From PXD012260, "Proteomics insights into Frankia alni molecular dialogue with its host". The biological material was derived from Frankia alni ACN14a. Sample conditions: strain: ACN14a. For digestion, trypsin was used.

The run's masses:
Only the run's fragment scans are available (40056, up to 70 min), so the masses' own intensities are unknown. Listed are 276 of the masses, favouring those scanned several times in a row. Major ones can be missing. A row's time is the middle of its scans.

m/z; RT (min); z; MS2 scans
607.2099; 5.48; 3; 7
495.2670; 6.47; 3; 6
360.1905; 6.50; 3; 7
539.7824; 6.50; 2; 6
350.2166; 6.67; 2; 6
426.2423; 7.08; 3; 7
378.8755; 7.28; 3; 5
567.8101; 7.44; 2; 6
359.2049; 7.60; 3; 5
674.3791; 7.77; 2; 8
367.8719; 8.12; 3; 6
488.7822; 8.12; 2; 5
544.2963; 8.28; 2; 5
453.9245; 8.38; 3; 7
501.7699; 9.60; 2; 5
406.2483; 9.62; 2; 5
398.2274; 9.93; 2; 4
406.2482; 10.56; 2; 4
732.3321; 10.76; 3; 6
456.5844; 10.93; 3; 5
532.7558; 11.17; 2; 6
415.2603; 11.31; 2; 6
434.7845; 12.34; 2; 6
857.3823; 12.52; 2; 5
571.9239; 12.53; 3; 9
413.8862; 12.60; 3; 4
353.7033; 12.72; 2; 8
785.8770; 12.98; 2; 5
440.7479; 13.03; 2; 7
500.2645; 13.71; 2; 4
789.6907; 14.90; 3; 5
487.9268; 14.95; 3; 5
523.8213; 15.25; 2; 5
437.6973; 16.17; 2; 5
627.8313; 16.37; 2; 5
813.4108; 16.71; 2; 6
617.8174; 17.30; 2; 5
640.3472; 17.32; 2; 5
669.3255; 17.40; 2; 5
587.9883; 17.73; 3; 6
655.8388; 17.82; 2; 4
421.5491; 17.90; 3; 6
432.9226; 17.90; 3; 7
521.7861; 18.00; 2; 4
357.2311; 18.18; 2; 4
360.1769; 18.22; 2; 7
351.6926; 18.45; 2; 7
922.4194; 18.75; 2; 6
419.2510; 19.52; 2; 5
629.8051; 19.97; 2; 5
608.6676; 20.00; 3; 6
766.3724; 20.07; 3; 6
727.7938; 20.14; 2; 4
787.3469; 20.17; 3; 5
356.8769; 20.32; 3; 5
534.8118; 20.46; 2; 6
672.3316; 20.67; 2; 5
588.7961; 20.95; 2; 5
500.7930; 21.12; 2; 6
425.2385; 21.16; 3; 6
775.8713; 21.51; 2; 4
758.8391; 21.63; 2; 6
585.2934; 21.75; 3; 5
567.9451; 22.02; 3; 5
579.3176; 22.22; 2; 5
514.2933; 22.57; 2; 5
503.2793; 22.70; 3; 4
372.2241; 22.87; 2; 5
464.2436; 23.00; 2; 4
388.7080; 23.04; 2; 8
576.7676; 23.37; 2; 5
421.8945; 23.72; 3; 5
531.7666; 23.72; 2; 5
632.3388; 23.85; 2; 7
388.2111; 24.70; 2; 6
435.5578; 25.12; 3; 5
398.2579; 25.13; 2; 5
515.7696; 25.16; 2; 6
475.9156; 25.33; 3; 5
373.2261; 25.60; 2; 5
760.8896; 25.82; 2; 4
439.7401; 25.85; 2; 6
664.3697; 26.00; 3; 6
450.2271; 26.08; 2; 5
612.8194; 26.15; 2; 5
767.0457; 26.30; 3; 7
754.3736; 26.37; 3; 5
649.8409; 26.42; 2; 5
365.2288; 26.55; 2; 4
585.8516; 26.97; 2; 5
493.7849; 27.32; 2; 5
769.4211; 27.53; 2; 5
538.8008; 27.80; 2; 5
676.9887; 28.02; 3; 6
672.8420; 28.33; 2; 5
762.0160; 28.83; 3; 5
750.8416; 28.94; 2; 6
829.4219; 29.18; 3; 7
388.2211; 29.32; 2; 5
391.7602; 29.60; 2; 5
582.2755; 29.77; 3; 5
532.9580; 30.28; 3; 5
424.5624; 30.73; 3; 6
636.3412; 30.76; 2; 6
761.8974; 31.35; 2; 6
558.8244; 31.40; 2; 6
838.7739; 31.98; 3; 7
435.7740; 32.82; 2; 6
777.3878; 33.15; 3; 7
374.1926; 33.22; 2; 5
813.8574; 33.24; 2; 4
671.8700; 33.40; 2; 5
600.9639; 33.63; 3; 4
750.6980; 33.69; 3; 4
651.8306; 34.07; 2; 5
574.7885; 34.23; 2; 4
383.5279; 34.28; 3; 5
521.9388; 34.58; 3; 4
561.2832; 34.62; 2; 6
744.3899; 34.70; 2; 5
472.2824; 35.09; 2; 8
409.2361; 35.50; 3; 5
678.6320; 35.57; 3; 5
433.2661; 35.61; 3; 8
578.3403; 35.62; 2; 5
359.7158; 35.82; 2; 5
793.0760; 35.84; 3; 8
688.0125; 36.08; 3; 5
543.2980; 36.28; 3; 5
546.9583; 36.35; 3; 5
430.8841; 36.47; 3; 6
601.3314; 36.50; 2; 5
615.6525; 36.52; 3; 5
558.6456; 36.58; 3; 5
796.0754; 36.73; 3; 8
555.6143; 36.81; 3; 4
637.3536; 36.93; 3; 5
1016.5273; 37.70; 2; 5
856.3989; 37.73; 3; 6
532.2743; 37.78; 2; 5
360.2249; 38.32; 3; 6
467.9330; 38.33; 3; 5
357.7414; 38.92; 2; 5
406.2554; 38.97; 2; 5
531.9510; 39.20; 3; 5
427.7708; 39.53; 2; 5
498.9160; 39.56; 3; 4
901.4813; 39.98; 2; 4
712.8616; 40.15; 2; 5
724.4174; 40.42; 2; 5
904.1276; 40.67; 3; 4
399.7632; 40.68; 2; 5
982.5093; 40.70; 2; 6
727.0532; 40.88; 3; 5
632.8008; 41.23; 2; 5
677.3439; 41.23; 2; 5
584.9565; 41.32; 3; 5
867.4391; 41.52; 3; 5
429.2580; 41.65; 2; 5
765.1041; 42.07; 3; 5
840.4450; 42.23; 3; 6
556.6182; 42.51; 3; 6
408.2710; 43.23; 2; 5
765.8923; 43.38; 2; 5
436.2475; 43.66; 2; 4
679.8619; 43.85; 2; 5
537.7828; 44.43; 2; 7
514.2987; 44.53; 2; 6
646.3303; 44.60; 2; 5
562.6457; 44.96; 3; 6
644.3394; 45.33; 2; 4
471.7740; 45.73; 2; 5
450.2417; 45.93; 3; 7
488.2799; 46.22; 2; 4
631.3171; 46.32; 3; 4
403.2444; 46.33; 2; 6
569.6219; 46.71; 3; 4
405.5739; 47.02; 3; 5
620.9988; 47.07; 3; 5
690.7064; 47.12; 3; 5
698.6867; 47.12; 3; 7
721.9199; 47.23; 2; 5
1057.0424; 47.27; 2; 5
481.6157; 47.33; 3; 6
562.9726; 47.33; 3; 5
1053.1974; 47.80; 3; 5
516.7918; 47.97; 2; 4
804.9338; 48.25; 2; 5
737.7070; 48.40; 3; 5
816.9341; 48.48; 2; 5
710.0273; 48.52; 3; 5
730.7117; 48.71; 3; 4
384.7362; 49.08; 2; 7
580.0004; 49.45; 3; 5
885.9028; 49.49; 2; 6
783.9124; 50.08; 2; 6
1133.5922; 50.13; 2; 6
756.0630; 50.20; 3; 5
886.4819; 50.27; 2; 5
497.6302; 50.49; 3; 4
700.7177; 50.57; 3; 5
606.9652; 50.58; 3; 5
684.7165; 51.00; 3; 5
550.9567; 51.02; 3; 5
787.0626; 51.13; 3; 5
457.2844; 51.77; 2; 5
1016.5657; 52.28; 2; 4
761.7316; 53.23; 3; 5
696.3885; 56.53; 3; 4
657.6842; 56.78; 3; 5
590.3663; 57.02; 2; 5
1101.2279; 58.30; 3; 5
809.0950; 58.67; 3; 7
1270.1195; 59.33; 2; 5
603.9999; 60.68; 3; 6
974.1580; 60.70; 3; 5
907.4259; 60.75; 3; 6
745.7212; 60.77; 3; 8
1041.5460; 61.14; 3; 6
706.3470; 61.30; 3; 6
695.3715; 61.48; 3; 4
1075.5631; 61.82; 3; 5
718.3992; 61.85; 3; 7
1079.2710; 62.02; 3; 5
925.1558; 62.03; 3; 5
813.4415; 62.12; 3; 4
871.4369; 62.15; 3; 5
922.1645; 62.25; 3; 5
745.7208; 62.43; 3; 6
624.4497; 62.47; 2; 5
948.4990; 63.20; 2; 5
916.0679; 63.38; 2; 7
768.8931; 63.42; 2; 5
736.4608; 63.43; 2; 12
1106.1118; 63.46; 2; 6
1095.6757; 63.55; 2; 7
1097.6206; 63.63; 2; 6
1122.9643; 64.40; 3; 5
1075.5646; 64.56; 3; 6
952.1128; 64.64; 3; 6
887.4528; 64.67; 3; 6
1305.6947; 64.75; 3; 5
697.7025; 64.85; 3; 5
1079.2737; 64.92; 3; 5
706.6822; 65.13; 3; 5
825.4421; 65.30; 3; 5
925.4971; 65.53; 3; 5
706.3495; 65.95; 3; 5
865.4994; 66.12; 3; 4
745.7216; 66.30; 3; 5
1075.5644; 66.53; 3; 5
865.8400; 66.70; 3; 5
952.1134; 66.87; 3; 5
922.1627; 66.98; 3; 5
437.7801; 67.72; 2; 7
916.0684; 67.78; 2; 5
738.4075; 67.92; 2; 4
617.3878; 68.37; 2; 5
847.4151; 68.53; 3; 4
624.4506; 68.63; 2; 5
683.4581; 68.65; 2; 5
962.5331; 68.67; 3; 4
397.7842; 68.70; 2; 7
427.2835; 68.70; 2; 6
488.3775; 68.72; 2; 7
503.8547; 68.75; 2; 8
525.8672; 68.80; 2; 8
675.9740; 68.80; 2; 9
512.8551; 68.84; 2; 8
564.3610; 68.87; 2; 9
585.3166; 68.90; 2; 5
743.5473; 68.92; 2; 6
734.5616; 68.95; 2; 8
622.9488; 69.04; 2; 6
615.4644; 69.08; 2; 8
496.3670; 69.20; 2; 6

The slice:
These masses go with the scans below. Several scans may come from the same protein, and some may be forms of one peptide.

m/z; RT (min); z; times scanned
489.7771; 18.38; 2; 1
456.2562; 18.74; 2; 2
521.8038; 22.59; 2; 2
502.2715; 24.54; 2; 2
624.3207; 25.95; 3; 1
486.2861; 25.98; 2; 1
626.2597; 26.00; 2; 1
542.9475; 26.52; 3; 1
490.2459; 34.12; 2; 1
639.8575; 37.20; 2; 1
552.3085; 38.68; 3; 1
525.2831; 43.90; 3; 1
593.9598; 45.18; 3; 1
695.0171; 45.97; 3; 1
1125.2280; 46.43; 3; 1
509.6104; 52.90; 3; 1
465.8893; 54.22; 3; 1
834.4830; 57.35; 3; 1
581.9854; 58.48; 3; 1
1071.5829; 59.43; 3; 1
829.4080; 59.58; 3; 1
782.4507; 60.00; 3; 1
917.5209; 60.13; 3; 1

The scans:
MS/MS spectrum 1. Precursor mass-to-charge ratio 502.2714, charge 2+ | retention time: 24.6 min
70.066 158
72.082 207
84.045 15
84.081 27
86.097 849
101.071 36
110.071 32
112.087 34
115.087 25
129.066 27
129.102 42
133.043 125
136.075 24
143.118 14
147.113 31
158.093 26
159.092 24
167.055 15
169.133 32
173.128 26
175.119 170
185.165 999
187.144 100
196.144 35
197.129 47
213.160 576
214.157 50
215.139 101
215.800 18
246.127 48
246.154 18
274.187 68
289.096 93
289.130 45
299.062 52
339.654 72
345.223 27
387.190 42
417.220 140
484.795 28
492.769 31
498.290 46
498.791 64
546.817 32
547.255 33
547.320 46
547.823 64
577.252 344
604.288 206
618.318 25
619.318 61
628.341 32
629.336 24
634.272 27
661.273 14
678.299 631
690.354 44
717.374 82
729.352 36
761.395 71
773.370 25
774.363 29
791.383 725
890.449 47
First choice: LVITC(+57.02)GNAR
Estimated confidence: 0.99
Labelled peaks: 175.119: y1; 246.154: y2; 417.220: y4; 577.252: y5; 289.130: y5++; 678.299: y6; 339.654: y6++; 791.383: y7; 890.449: y8; 213.160: b2; 158.093: y1-NH3; 661.273: y6-NH3; 773.370: y7-H2O; 774.363: y7-NH3; 387.190: y7-H2O++; 185.165: a2; 187.144: int IT-CO; 197.129: int IT-H2O; 215.139: int IT; 72.082: imm. V; 86.097: imm. L/I; 112.087: imm. R-NH3; 133.043: imm. C(cam)

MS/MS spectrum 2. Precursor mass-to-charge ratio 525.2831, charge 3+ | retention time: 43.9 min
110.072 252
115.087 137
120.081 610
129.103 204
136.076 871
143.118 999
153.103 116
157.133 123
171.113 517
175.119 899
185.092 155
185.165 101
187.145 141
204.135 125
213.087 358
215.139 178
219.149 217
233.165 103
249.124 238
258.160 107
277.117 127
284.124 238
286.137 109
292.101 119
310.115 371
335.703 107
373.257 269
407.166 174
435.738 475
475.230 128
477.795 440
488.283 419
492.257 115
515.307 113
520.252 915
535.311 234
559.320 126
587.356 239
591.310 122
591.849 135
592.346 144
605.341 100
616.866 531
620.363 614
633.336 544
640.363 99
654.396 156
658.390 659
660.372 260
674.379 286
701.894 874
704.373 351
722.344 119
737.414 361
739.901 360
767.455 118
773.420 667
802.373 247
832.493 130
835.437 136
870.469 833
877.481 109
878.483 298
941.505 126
First choice: HGDPLLAPDAVDVVR
Estimated confidence: 0.99
Labelled peaks: 175.119: y1; 373.257: y3; 488.283: y4; 587.356: y5; 658.390: y6; 773.420: y7; 870.469: y8; 435.738: y8++; 941.505: y9; 310.115: b3; 407.166: b4; 520.252: b5; 633.336: b6; 704.373: b7; 292.101: b3-H2O; 492.257: a5; 605.341: a6; 284.124: int APD; 110.072: imm. H

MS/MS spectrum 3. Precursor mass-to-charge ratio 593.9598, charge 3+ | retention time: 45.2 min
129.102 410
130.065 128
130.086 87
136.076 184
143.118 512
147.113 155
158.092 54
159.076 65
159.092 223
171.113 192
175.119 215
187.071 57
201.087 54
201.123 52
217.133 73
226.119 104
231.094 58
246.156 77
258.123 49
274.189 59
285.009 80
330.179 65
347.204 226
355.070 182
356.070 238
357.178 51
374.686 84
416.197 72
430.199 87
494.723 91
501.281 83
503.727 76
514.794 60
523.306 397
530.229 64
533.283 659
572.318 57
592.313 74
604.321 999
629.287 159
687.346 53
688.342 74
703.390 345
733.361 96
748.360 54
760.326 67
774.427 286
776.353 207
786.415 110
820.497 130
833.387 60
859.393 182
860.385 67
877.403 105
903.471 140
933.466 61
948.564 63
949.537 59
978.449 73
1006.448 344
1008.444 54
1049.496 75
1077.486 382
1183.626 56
First choice: VERDEFTEAVAWTAR
Estimated confidence: 0.99
Labelled peaks: 175.119: y1; 246.156: y2; 347.204: y3; 533.283: y4; 604.321: y5; 703.390: y6; 774.427: y7; 903.471: y8; 629.287: b5; 776.353: b6; 877.403: b7; 1006.448: b8; 503.727: b8++; 1077.486: b9; 158.092: y1-NH3; 330.179: y3-NH3; 859.393: b7-H2O; 860.385: b7-NH3; 430.199: b7-H2O++; 494.723: b8-H2O++; 201.123: a2; 748.360: a6; 978.449: a8; 1049.496: a9; 143.118: int AV-CO; 171.113: int AV; 201.087: int EA; 258.123: int AW; 159.092: imm. W

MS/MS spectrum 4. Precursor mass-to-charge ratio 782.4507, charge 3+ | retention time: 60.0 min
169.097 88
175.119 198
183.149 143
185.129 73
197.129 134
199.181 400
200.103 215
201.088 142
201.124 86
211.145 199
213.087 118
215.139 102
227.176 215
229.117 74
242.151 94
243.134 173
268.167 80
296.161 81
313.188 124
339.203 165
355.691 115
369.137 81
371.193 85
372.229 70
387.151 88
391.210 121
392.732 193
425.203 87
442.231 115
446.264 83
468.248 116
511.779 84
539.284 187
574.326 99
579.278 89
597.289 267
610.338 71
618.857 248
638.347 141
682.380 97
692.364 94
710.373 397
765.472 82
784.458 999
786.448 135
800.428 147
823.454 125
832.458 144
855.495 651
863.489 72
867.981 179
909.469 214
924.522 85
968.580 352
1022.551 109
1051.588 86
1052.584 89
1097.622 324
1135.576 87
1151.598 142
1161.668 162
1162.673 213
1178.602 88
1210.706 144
First choice: LLPDSSPLIAQLEIAPLQEAVK
Estimated confidence: 0.90
Labelled peaks: 446.264: y4; 574.326: y5; 784.458: y7; 392.732: y7++; 855.495: y8; 968.580: y9; 1097.622: y10; 1210.706: y11; 227.176: b2; 710.373: b7; 823.454: b8; 692.364: b7-H2O; 199.181: a2; 682.380: a7; 313.188: int IAQ; 339.203: int PLQ; 371.193: int QLE; 387.151: int PDSS; 442.231: int AQLE; 468.248: int PLQE; 539.284: int PLQEA; 597.289: int PDSSPL

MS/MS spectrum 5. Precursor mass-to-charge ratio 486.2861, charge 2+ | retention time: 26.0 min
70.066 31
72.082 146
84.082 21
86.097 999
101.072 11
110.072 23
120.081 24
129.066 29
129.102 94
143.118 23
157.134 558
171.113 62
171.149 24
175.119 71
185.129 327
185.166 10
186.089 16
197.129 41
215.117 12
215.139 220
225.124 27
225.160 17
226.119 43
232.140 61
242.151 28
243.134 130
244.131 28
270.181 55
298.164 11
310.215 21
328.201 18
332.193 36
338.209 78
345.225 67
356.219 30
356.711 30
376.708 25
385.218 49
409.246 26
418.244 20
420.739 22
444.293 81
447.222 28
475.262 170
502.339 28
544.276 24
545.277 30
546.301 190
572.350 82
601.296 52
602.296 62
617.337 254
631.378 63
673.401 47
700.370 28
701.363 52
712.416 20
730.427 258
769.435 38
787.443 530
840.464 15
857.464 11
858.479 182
First choice: LAGGTQVLRG
Estimated confidence: 0.99
Labelled peaks: 232.140: y2; 345.225: y3; 444.293: y4; 572.350: y5; 673.401: y6; 730.427: y7; 787.443: y8; 858.479: y9; 185.129: b2; 242.151: b3; 215.117: y2-NH3; 328.201: y3-NH3; 712.416: y7-H2O; 356.711: y7-H2O++; 769.435: y8-H2O; 385.218: y8-H2O++; 840.464: y9-H2O; 420.739: y9-H2O++; 157.134: a2; 129.066: int AG; 186.089: int AGG; 72.082: imm. V; 86.097: imm. L/I; 101.072: imm. Q

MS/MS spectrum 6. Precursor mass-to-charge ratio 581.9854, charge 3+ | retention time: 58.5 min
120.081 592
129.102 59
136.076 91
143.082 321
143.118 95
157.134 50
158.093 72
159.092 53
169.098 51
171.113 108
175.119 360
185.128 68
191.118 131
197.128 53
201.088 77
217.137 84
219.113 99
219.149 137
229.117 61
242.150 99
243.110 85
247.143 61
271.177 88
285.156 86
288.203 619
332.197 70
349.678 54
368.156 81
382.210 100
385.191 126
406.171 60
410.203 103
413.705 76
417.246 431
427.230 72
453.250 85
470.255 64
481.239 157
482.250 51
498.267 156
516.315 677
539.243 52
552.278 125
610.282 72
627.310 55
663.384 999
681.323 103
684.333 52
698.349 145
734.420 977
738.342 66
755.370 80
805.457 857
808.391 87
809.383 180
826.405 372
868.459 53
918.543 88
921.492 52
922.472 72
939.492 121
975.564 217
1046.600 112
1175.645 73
First choice: AAAGNLAEAGLAAFVEIR
Estimated confidence: 0.99
Labelled peaks: 175.119: y1; 288.203: y2; 417.246: y3; 516.315: y4; 663.384: y5; 332.197: y5++; 734.420: y6; 805.457: y7; 918.543: y8; 975.564: y9; 1046.600: y10; 1175.645: y11; 143.082: b2; 498.267: b6; 698.349: b8; 826.405: b10; 939.492: b11; 158.093: y1-NH3; 271.177: y2-NH3; 368.156: b5-NH3; 481.239: b6-NH3; 552.278: b7-NH3; 681.323: b8-NH3; 808.391: b10-H2O; 809.383: b10-NH3; 922.472: b11-NH3; 143.118: int GL-CO; 157.134: int LA-CO; 171.113: int GL; 185.128: int LA; 191.118: int AF-CO; 201.088: int AE; 219.113: int AF; 219.149: int FV-CO; 229.117: int VE; 242.150: int AGL; 243.110: int AGN; 247.143: int FV; 285.156: int GNL; 120.081: imm. F

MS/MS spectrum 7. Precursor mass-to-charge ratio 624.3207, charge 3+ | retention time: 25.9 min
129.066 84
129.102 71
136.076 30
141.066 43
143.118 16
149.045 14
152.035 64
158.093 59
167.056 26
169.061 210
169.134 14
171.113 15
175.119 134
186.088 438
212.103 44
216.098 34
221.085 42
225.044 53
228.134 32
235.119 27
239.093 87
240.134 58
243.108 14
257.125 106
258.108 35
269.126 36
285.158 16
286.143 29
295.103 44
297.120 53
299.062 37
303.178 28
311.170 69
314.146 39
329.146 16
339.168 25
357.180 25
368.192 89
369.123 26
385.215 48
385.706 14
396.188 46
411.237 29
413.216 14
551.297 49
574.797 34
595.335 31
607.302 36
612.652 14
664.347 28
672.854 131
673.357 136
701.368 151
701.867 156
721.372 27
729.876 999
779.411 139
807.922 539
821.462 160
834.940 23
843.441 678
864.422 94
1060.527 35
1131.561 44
First choice: GQAGVGGPVAGRPSETFQR
Estimated confidence: 0.99
Labelled peaks: 175.119: y1; 303.178: y2; 551.297: y4; 864.422: y7; 574.797: y10++; 672.854: y12++; 701.368: y13++; 729.876: y14++; 779.411: y15++; 807.922: y16++; 843.441: y17++; 186.088: b2; 257.125: b3; 314.146: b4; 413.216: b5; 1060.527: y9-NH3; 1131.561: y10-NH3; 664.347: y12-NH3++; 169.061: b2-NH3; 297.120: b4-NH3; 396.188: b5-NH3; 158.093: a2; 129.066: int AG; 143.118: int VA-CO; 171.113: int VA; 212.103: int GGP; 228.134: int AGV; 285.158: int AGVG; 311.170: int VGGP; 673.357: y12++ 13C; 701.867: y13++ 13C

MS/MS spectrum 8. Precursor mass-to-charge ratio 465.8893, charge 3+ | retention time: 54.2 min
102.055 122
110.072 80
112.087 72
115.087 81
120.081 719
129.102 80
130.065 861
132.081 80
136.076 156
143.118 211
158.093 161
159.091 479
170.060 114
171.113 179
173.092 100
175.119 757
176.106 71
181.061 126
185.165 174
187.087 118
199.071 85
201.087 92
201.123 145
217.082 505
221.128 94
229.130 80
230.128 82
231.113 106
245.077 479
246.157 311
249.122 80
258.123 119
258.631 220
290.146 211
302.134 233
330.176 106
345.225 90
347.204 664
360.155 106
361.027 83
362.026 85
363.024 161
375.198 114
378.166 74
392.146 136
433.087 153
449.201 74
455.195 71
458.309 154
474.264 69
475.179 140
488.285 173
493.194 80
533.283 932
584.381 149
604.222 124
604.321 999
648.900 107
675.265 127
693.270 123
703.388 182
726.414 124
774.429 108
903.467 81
Compared with scan 3, the neutral mass is about 384.21 Da lighter. Recurring here: that scan's y1, y2, y3, y4, y5, y6, y7 and y8. Shifted by that mass: scan 3's b5 to 245.077 (b2 here), b6 to 392.146 (b3 here), b7 to 493.194 (b4 here), b9 to 693.270 (b6 here).
First choice: DEFTEAVAWTAR
Estimated confidence: 0.99
Labelled peaks: 175.119: y1; 246.157: y2; 347.204: y3; 533.283: y4; 604.321: y5; 703.388: y6; 774.429: y7; 903.467: y8; 245.077: b2; 392.146: b3; 493.194: b4; 693.270: b6; 158.093: y1-NH3; 229.130: y2-NH3; 330.176: y3-NH3; 258.631: y4-NH3++; 475.179: b4-H2O; 604.222: b5-H2O; 675.265: b6-H2O; 217.082: a2; 143.118: int AV-CO; 171.113: int AV; 173.092: int TA; 201.087: int EA; 221.128: int FT-CO; 230.128: int AW-CO; 231.113: int FT-H2O; 249.122: int FT; 258.123: int AW; 302.134: int TEA; 360.155: int EFT-H2O; 378.166: int EFT; 449.201: int FTEA; 102.055: imm. E; 112.087: imm. R-NH3; 120.081: imm. F; 159.091: imm. W

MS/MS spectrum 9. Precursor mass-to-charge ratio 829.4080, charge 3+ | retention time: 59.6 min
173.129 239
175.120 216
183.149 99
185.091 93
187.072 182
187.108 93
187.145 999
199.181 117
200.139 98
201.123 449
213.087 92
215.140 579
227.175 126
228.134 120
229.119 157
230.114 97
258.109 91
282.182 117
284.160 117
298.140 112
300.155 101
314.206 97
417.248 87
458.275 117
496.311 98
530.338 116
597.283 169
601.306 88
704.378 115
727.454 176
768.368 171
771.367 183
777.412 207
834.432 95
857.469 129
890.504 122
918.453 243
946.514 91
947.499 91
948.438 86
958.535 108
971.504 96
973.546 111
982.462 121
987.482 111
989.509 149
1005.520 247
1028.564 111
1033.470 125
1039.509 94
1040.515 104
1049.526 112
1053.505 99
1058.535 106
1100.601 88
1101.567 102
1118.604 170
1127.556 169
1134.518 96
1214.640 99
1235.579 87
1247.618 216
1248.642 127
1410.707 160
First choice: TIGDYTPAELADLAADVYM(+15.99)PVSR with an M+2 precursor
Estimated confidence: 0.85
Labelled peaks: 175.120: y1; 458.275: y4; 768.368: y6; 982.462: y8; 1053.505: y9; 1049.526: y19++; 215.140: b2; 948.438: b9; 704.378: y6-CH4SO; 989.509: y9-CH4SO; 1040.515: y19-H2O++; 187.145: a2; 258.109: int AAD; 284.160: int PVS; 298.140: int PAE; 300.155: int LAD

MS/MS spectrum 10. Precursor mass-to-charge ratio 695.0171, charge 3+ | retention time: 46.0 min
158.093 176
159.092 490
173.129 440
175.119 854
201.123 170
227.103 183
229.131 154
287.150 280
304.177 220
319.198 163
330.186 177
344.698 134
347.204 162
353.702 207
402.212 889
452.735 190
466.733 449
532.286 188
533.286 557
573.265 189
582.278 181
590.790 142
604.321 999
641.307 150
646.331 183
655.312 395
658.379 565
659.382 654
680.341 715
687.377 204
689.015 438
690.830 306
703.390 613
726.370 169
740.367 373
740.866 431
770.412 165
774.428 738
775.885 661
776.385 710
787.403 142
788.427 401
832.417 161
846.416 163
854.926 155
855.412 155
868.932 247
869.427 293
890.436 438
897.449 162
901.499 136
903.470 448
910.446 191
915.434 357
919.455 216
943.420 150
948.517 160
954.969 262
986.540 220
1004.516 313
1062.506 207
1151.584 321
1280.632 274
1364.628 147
Against scan 3, the neutral mass is about 303.17 Da heavier. Recurring here: that scan's y1, y3, y4, y5, y6, y7 and y8. Shifted by that mass, divided by the ion's charge: that scan's b8++ to 655.312 (b10++ here).
First choice: FRVERDEFTEAVAWTAR
Estimated confidence: 0.99
Labelled peaks: 175.119: y1; 347.204: y3; 533.286: y4; 604.321: y5; 703.390: y6; 774.428: y7; 903.470: y8; 1004.516: y9; 1151.584: y10; 1280.632: y11; 776.385: y13++; 890.436: y15++; 304.177: b2; 532.286: b4; 344.698: b5++; 402.212: b6++; 466.733: b7++; 590.790: b9++; 655.312: b10++; 690.830: b11++; 740.367: b12++; 775.885: b13++; 868.932: b14++; 919.455: b15++; 954.969: b16++; 158.093: y1-NH3; 229.131: y2-NH3; 287.150: b2-NH3; 915.434: b7-NH3; 1062.506: b8-NH3; 582.278: b9-NH3++; 910.446: b15-H2O++; 689.015: prec-H2O+++; 159.092: imm. W; 740.866: b12++ 13C; 869.427: b14++ 13C

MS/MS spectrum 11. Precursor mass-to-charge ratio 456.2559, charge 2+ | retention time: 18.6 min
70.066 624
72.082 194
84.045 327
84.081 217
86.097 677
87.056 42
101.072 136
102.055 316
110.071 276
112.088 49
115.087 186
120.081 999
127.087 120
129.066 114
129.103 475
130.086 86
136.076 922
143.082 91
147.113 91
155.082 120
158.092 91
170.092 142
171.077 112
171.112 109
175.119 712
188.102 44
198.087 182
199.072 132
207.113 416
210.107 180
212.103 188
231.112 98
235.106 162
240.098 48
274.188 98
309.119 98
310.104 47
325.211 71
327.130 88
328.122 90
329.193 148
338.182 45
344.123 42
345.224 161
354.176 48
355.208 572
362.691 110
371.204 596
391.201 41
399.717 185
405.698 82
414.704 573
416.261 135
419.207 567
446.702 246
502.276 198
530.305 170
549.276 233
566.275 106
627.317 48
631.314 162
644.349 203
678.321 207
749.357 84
First choice: LGPNNAAVR
Estimated confidence: 0.99
Labelled peaks: 175.119: y1; 274.188: y2; 345.224: y3; 416.261: y4; 530.305: y5; 644.349: y6; 371.204: y7++; 399.717: y8++; 171.112: b2; 158.092: y1-NH3; 627.317: y6-NH3; 362.691: y7-NH3++; 391.201: y8-NH3++; 549.276: b6-H2O; 70.066: imm. P; 72.082: imm. V; 86.097: imm. L/I; 87.056: imm. N; 112.088: imm. R-NH3

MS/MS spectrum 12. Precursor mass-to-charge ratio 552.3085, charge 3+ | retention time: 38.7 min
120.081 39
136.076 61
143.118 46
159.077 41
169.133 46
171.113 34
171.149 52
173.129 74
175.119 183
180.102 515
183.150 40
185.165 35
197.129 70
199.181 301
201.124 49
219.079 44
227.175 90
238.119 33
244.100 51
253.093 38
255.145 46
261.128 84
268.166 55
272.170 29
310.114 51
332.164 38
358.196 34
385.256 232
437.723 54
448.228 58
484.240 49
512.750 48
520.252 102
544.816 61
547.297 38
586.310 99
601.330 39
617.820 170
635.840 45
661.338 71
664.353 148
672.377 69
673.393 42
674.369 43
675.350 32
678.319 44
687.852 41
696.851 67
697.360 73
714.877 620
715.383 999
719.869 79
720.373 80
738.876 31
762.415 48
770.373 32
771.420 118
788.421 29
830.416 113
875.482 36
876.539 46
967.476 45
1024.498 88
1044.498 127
First choice: LLTGVAVRDETDLPR
Estimated confidence: 0.99
Labelled peaks: 175.119: y1; 272.170: y2; 385.256: y3; 601.330: y5; 586.310: y10++; 664.353: y12++; 714.877: y13++; 771.420: y14++; 227.175: b2; 635.840: b12++; 255.145: y2-NH3; 762.415: y14-H2O++; 199.181: a2; 715.383: y13++ 13C
Probably co-isolated: LM(+15.99)ASPLGHDPAVWSR/3 at m/z 551.61, with 261.128: b2; 332.164: b3; 448.228: y3; 547.297: y4; 830.416: y7; 967.476: y8; 1024.498: y9

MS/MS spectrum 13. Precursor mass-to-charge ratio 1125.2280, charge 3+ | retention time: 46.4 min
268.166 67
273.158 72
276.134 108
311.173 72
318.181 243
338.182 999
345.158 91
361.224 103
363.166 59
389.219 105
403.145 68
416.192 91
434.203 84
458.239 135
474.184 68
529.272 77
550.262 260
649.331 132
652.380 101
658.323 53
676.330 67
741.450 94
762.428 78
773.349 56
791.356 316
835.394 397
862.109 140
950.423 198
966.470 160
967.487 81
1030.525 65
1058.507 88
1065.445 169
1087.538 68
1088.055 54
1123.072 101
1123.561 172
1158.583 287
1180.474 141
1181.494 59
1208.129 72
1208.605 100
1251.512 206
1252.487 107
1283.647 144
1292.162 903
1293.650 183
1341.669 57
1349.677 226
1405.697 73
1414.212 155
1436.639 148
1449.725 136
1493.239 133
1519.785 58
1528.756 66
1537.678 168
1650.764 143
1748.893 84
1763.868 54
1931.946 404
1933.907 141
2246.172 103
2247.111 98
First choice: IGFASAEDPAVAANKPAILTGKADDDGEVPDYR
Estimated confidence: 0.99
Labelled peaks: 338.182: y2; 550.262: y4; 649.331: y5; 835.394: y7; 950.423: y8; 1065.445: y9; 1180.474: y10; 1251.512: y11; 1436.639: y13; 1537.678: y14; 1650.764: y15; 1763.868: y16; 1931.946: y18; 966.470: y18++; 1030.525: y19++; 1087.538: y20++; 1123.072: y21++; 1158.583: y22++; 1208.129: y23++; 1292.162: y25++; 1349.677: y26++; 1414.212: y27++; 1449.725: y28++; 1493.239: y29++; 1528.756: y30++; 318.181: b3; 389.219: b4; 676.330: b7; 791.356: b8; 1058.507: b11; 1283.647: y25-NH3++; 1405.697: y27-NH3++; 458.239: b5-H2O; 529.272: b6-H2O; 658.323: b7-H2O; 773.349: b8-H2O; 361.224: a4; 268.166: int PAV; 276.134: int GFA; 363.166: int GFAS; 403.145: int SAED

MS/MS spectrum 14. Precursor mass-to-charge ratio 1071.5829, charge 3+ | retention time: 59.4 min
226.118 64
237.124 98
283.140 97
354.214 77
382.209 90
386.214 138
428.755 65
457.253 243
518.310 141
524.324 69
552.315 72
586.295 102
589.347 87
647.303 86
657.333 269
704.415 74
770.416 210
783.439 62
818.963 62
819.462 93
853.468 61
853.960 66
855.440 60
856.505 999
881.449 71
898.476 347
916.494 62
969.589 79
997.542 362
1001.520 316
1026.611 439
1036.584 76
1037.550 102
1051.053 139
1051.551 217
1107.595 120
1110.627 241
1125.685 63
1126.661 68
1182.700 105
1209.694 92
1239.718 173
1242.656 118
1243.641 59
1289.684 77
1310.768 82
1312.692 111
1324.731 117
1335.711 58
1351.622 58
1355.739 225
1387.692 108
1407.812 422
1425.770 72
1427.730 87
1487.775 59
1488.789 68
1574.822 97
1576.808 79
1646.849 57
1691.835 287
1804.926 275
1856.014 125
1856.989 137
First choice: no confident match
Part of the spectrum fits: TYDGPLIRPLYTADDLPAGGVGLPGLAPFVR/3 at m/z 1071.24, with 518.310: y4; 589.347: y5; 647.303: b6; 856.505: y8; 916.494: b8; 969.589: y9; 1026.611: y10; 1125.685: y11; 1182.700: y12; 1239.718: y13; 1289.684: b11; 1407.812: y15; 1576.808: b14; 1691.835: b15

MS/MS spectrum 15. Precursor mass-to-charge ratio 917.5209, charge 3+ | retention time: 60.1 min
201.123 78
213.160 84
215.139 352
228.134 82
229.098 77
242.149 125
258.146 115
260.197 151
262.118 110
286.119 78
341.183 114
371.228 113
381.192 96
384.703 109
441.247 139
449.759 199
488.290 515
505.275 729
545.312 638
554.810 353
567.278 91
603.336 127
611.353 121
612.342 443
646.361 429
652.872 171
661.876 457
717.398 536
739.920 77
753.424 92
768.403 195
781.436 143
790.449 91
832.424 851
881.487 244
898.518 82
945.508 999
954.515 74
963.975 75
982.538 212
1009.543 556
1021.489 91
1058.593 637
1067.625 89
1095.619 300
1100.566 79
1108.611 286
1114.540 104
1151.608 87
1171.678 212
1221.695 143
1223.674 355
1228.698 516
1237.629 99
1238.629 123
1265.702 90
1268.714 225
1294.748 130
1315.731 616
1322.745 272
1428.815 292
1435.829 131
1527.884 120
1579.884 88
First choice: TLPSRPTTQLQVLSGLLLDATGPMLK
Estimated confidence: 0.95
Labelled peaks: 260.197: y2; 488.290: y4; 545.312: y5; 646.361: y6; 717.398: y7; 832.424: y8; 945.508: y9; 1058.593: y10; 1171.678: y11; 1228.698: y12; 1315.731: y13; 1428.815: y14; 1527.884: y15; 1268.714: y24++; 215.139: b2; 753.424: b7; 982.538: b9; 1095.619: b10; 1223.674: b11; 612.342: b11++; 1322.745: b12; 661.876: b12++; 1435.829: b13; 1579.884: b15; 790.449: b15++; 603.336: b11-H2O++; 652.872: b12-H2O++; 781.436: b15-H2O++; 1067.625: a10; 1294.748: a12; 201.123: int LS; 213.160: int VL; 228.134: int QV; 242.149: int QL; 258.146: int LSG; 371.228: int LSGL

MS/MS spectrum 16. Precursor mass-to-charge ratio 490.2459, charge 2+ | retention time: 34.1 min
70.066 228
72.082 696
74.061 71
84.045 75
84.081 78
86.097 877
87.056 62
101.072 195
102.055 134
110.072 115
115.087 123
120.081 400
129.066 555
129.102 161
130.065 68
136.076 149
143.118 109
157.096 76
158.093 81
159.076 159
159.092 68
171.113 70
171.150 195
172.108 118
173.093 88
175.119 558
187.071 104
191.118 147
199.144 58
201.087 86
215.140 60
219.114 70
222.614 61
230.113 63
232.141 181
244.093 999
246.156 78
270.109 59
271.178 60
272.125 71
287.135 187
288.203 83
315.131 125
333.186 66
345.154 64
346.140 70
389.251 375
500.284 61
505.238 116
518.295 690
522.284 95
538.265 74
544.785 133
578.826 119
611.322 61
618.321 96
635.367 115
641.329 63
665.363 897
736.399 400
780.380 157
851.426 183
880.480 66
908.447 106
First choice: AGDAFETLR
Estimated confidence: 0.99
Labelled peaks: 175.119: y1; 288.203: y2; 389.251: y3; 518.295: y4; 665.363: y5; 333.186: y5++; 736.399: y6; 851.426: y7; 908.447: y8; 129.066: b2; 244.093: b3; 315.131: b4; 158.093: y1-NH3; 271.178: y2-NH3; 500.284: y4-H2O; 101.072: a2; 287.135: a4; 159.076: int DA-CO; 187.071: int DA; 191.118: int AF-CO; 215.140: int TL; 219.114: int AF; 74.061: imm. T; 84.045: imm. E-H2O; 86.097: imm. L/I; 102.055: imm. E; 120.081: imm. F

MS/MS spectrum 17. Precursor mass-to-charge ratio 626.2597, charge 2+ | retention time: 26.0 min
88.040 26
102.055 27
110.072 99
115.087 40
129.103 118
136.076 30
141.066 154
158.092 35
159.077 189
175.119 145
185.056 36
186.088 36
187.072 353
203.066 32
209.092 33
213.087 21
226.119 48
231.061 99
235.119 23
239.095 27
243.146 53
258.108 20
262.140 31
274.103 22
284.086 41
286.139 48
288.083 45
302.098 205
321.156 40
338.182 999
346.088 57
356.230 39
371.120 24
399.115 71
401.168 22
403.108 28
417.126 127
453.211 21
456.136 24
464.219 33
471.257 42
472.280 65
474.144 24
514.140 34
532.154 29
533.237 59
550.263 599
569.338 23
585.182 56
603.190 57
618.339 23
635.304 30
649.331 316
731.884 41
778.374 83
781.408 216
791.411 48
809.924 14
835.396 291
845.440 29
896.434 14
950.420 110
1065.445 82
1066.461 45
Against scan 13, this peptide measures about 2122.16 Da lighter. Shared peaks include that scan's y2, y4, y5, y7, y8 and y9.
First choice: ADDDGEVPDYR
Estimated confidence: 0.99
Labelled peaks: 175.119: y1; 338.182: y2; 453.211: y3; 550.263: y4; 649.331: y5; 778.374: y6; 835.396: y7; 950.420: y8; 1065.445: y9; 187.072: b2; 302.098: b3; 417.126: b4; 474.144: b5; 603.190: b6; 158.092: y1-NH3; 321.156: y2-NH3; 284.086: b3-H2O; 399.115: b4-H2O; 456.136: b5-H2O; 585.182: b6-H2O; 159.077: a2; 274.103: a3; 203.066: int DD-CO; 213.087: int PD; 231.061: int DD; 286.139: int GEV; 288.083: int DDG; 346.088: int DDD; 401.168: int DGEV; 403.108: int DDDG; 88.040: imm. D; 102.055: imm. E; 136.076: imm. Y

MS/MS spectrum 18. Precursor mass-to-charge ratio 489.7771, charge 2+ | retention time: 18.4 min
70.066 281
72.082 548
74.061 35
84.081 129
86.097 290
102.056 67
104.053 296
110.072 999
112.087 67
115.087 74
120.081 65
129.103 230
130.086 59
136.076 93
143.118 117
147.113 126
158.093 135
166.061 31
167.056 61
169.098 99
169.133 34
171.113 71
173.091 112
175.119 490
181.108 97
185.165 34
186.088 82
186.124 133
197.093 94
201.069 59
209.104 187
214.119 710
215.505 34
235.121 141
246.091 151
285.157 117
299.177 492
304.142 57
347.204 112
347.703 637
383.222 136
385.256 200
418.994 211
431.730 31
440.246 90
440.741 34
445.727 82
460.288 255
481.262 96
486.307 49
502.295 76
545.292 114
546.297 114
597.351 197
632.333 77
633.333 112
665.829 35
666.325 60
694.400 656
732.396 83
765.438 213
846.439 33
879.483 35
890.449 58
First choice: VNAPHLTAR
Estimated confidence: 0.99
Labelled peaks: 175.119: y1; 347.204: y3; 460.288: y4; 597.351: y5; 299.177: y5++; 694.400: y6; 347.703: y6++; 765.438: y7; 383.222: y7++; 879.483: y8; 440.246: y8++; 214.119: b2; 285.157: b3; 158.093: y1-NH3; 431.730: y8-NH3++; 197.093: b2-NH3; 186.124: a2; 481.262: prec-NH3++; 169.098: int AP; 173.091: int TA; 186.088: int NA; 235.121: int PH; 70.066: imm. P; 72.082: imm. V; 74.061: imm. T; 86.097: imm. L/I; 110.072: imm. H; 112.087: imm. R-NH3

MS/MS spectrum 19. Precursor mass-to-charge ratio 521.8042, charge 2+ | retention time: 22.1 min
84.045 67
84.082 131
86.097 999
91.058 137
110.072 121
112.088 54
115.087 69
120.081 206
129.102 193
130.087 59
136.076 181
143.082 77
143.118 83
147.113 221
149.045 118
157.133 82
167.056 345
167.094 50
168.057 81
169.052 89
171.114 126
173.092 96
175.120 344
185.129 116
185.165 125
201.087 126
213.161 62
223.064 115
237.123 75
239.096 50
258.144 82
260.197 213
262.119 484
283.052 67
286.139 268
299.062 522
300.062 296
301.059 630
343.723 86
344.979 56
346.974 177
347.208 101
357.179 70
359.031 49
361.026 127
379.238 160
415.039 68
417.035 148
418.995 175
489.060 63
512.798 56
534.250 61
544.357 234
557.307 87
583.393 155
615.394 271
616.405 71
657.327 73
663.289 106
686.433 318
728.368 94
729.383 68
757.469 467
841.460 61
First choice: DGIAAAGAIKR
Estimated confidence: 0.99
Labelled peaks: 175.120: y1; 544.357: y5; 615.394: y6; 686.433: y7; 343.723: y7++; 757.469: y8; 379.238: y8++; 286.139: b3; 357.179: b4; 258.144: a3; 512.798: prec-H2O++; 84.082: imm. K-NH3; 86.097: imm. L/I; 112.088: imm. R-NH3

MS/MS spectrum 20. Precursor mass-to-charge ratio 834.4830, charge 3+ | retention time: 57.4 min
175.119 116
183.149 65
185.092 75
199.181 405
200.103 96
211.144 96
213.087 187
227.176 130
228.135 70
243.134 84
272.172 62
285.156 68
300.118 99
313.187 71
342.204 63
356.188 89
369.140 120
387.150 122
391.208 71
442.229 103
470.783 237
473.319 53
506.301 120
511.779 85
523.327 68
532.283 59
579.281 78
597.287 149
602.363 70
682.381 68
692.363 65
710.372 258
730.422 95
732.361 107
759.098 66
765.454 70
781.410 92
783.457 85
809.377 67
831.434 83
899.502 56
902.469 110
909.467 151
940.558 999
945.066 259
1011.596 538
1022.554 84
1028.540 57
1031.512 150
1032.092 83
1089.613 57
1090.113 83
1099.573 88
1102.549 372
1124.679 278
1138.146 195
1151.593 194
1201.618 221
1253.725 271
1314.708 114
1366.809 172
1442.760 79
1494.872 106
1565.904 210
Against scan 4, this peptide measures about 156.10 Da heavier. Recurring here: scan 4's b2 and b7. Moved by the same mass, divided by the ion's charge: scan 4's y4 to 602.363 (y5 here), y5 to 730.422 (y6 here), y7 to 940.558 (y8 here), y7++ to 470.783 (y8++ here), y8 to 1011.596 (y9 here).
First choice: LLPDSSPLIAQLEIAPLQEAVKR
Estimated confidence: 0.99
Labelled peaks: 175.119: y1; 473.319: y4; 602.363: y5; 730.422: y6; 940.558: y8; 470.783: y8++; 1011.596: y9; 506.301: y9++; 1124.679: y10; 1253.725: y11; 1366.809: y12; 1494.872: y13; 1565.904: y14; 783.457: y14++; 945.066: y17++; 1032.092: y19++; 1089.613: y20++; 1138.146: y21++; 759.098: y21+++; 227.176: b2; 710.372: b7; 692.363: b7-H2O; 199.181: a2; 682.381: a7; 183.149: int LP-CO; 185.092: int SP; 200.103: int AQ; 211.144: int LP; 213.087: int PD; 243.134: int LE; 300.118: int PDS; 313.187: int IAQ; 387.150: int PDSS; 442.229: int AQLE; 523.327: int PLIAQ; 597.287: int PDSSPL; 1090.113: y20++ 13C

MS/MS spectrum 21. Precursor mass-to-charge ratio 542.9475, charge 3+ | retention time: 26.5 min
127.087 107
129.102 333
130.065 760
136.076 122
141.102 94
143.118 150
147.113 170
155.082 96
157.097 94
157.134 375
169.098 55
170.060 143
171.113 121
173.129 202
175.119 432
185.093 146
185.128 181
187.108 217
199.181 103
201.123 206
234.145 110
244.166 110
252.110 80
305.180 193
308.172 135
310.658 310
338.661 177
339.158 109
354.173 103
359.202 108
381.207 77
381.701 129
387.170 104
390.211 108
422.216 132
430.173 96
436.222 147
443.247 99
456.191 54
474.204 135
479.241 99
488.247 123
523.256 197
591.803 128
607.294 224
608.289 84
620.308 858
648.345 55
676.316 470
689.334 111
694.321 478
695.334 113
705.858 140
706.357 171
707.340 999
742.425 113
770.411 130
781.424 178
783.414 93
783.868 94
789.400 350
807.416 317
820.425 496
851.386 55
First choice: AVHNGQSLISPSMASK
Estimated confidence: 0.99
Labelled peaks: 147.113: y1; 234.145: y2; 305.180: y3; 436.222: y4; 523.256: y5; 620.308: y6; 310.658: y6++; 707.340: y7; 354.173: y7++; 820.425: y8; 171.113: b2; 308.172: b3; 422.216: b4; 479.241: b5; 607.294: b6; 694.321: b7; 807.416: b8; 129.102: y1-H2O; 689.334: y7-H2O; 676.316: b7-H2O; 338.661: b7-H2O++; 339.158: b7-NH3++; 789.400: b8-H2O; 143.118: a2; 157.097: int SP-CO; 173.129: int SL-CO; 185.093: int SP; 201.123: int SL; 252.110: int HN; 387.170: int PSMA; 474.204: int PSMAS

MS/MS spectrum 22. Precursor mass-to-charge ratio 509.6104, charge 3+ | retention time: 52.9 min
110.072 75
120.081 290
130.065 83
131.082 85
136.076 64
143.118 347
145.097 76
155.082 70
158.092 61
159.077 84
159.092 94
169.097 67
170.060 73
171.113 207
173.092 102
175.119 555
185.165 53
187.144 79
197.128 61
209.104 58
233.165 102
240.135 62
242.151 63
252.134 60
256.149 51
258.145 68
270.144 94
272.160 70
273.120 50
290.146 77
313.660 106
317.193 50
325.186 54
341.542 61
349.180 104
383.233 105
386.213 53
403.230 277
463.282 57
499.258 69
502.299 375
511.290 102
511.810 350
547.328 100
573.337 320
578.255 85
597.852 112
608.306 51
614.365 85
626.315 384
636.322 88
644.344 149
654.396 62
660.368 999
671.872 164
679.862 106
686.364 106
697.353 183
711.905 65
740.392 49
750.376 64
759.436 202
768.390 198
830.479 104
First choice: PTALQDAAVSAVLDR
Estimated confidence: 0.99
Labelled peaks: 175.119: y1; 290.146: y2; 403.230: y3; 502.299: y4; 573.337: y5; 660.368: y6; 759.436: y7; 830.479: y8; 270.144: b3; 383.233: b4; 511.290: b5; 626.315: b6; 697.353: b7; 768.390: b8; 158.092: y1-NH3; 273.120: y2-NH3; 252.134: b3-H2O; 608.306: b6-H2O; 750.376: b8-H2O; 171.113: a2; 242.151: a3; 740.392: a8; 131.082: int SA-CO; 145.097: int TA-CO; 155.082: int TA-H2O; 159.077: int SA; 173.092: int TA; 240.135: int AVS-H2O; 258.145: int AVS

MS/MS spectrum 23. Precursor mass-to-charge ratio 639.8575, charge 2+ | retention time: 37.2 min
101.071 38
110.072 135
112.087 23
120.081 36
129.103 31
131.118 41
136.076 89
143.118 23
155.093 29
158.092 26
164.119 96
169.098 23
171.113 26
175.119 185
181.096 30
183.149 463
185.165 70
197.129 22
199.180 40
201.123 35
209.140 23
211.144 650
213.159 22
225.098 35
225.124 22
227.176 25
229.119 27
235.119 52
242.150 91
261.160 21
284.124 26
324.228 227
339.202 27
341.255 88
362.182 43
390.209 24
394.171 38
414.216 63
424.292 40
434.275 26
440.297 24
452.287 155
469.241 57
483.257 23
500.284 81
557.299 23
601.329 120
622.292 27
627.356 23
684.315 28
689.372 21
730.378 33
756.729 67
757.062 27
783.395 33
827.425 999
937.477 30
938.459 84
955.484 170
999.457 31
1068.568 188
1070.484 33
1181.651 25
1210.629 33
First choice: PLLQPETPVER
Estimated confidence: 0.99
Labelled peaks: 175.119: y1; 500.284: y4; 601.329: y5; 730.378: y6; 827.425: y7; 414.216: y7++; 955.484: y8; 1068.568: y9; 1181.651: y10; 211.144: b2; 324.228: b3; 452.287: b4; 158.092: y1-NH3; 483.257: y4-NH3; 937.477: y8-H2O; 938.459: y8-NH3; 469.241: y8-H2O++; 434.275: b4-H2O; 183.149: a2; 424.292: a4; 197.129: int PV; 199.180: int LL-CO; 201.123: int VE-CO; 227.176: int LL; 229.119: int VE; 242.150: int LQ; 339.202: int LQP; 101.071: imm. Q; 112.087: imm. R-NH3

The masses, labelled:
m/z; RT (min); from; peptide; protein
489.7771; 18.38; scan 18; VNAPHLTAR; Two-component system response regulator (Q0RPX6)
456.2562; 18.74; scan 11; LGPNNAAVR; RDD domain-containing protein (Q0RUQ1)
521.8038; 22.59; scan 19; DGIAAAGAIKR; Two-component system response regulator (Q0RPX6)
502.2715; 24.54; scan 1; LVITC(+57.02)GNAR; dnaN
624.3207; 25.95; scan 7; GQAGVGGPVAGRPSETFQR; Amidohydrolase-related domain-containing protein (Q0RL91)
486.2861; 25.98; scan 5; LAGGTQVLRG; RDD domain-containing protein (Q0RUQ1)
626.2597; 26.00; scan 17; ADDDGEVPDYR; dnaN
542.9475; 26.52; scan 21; AVHNGQSLISPSMASK; Two-component system response regulator (Q0RPX6)
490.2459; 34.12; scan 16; AGDAFETLR; O-methyltransferase (Q0RE80)
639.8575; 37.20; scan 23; PLLQPETPVER; Amidohydrolase-related domain-containing protein (Q0RL91)
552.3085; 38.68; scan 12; LLTGVAVRDETDLPR; thiD
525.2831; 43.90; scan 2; HGDPLLAPDAVDVVR; thiD
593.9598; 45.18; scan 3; VERDEFTEAVAWTAR; dnaN
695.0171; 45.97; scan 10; FRVERDEFTEAVAWTAR; dnaN
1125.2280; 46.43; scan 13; IGFASAEDPAVAANKPAILTGKADDDGEVPDYR; dnaN
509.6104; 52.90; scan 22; PTALQDAAVSAVLDR; O-methyltransferase (Q0RE80)
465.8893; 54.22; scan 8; DEFTEAVAWTAR; dnaN
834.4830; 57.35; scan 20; LLPDSSPLIAQLEIAPLQEAVKR; dnaN
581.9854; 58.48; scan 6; AAAGNLAEAGLAAFVEIR; O-methyltransferase (Q0RE80)
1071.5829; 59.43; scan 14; not assigned; -
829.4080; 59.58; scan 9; TIGDYTPAELADLAADVYM(+15.99)PVSR with an M+2 precursor; O-methyltransferase (Q0RE80)
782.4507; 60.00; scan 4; LLPDSSPLIAQLEIAPLQEAVK; dnaN
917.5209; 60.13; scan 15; TLPSRPTTQLQVLSGLLLDATGPMLK; dnaN

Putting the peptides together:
- Scans 1, 3, 4, 8, 10, 13, 15, 17 and 20: 9 peptides of Beta sliding clamp (dnaN, Q0RUQ2). These scans cover residues 24-66, 118-126, 281-303 and 371-403 of its 413 residues.
- Scans 2 and 12: 2 peptides of Bifunctional: hydroxy-methylpyrimidine kinase (HMP kinase) hydroxy-phosphomethylpyrimidine kinase (HMP-P kinase) (thiD, Q0RDL7). These scans cover residues 140-154 and 173-187 of its 291 residues.
- Scans 5 and 11: 2 peptides of RDD domain-containing protein (FRAAL0013, Q0RUQ1). These scans cover residues 151-159 and 200-209 of its 209 residues.
- Scans 6, 9, 16 and 22: 4 peptides of O-methyltransferase (FRAAL5598, Q0RE80). These scans cover residues 2-16, 40-62 and 118-144 of its 222 residues.
- Scans 7 and 23: 2 peptides of Amidohydrolase-related domain-containing protein (FRAAL3070, Q0RL91). These scans cover residues 47-57 and 362-380 of its 451 residues.
- Scans 18, 19 and 21: 3 peptides of Two-component system response regulator (FRAAL1751, Q0RPX6). These scans cover residues 56-66, 112-127 and 145-153 of its 213 residues.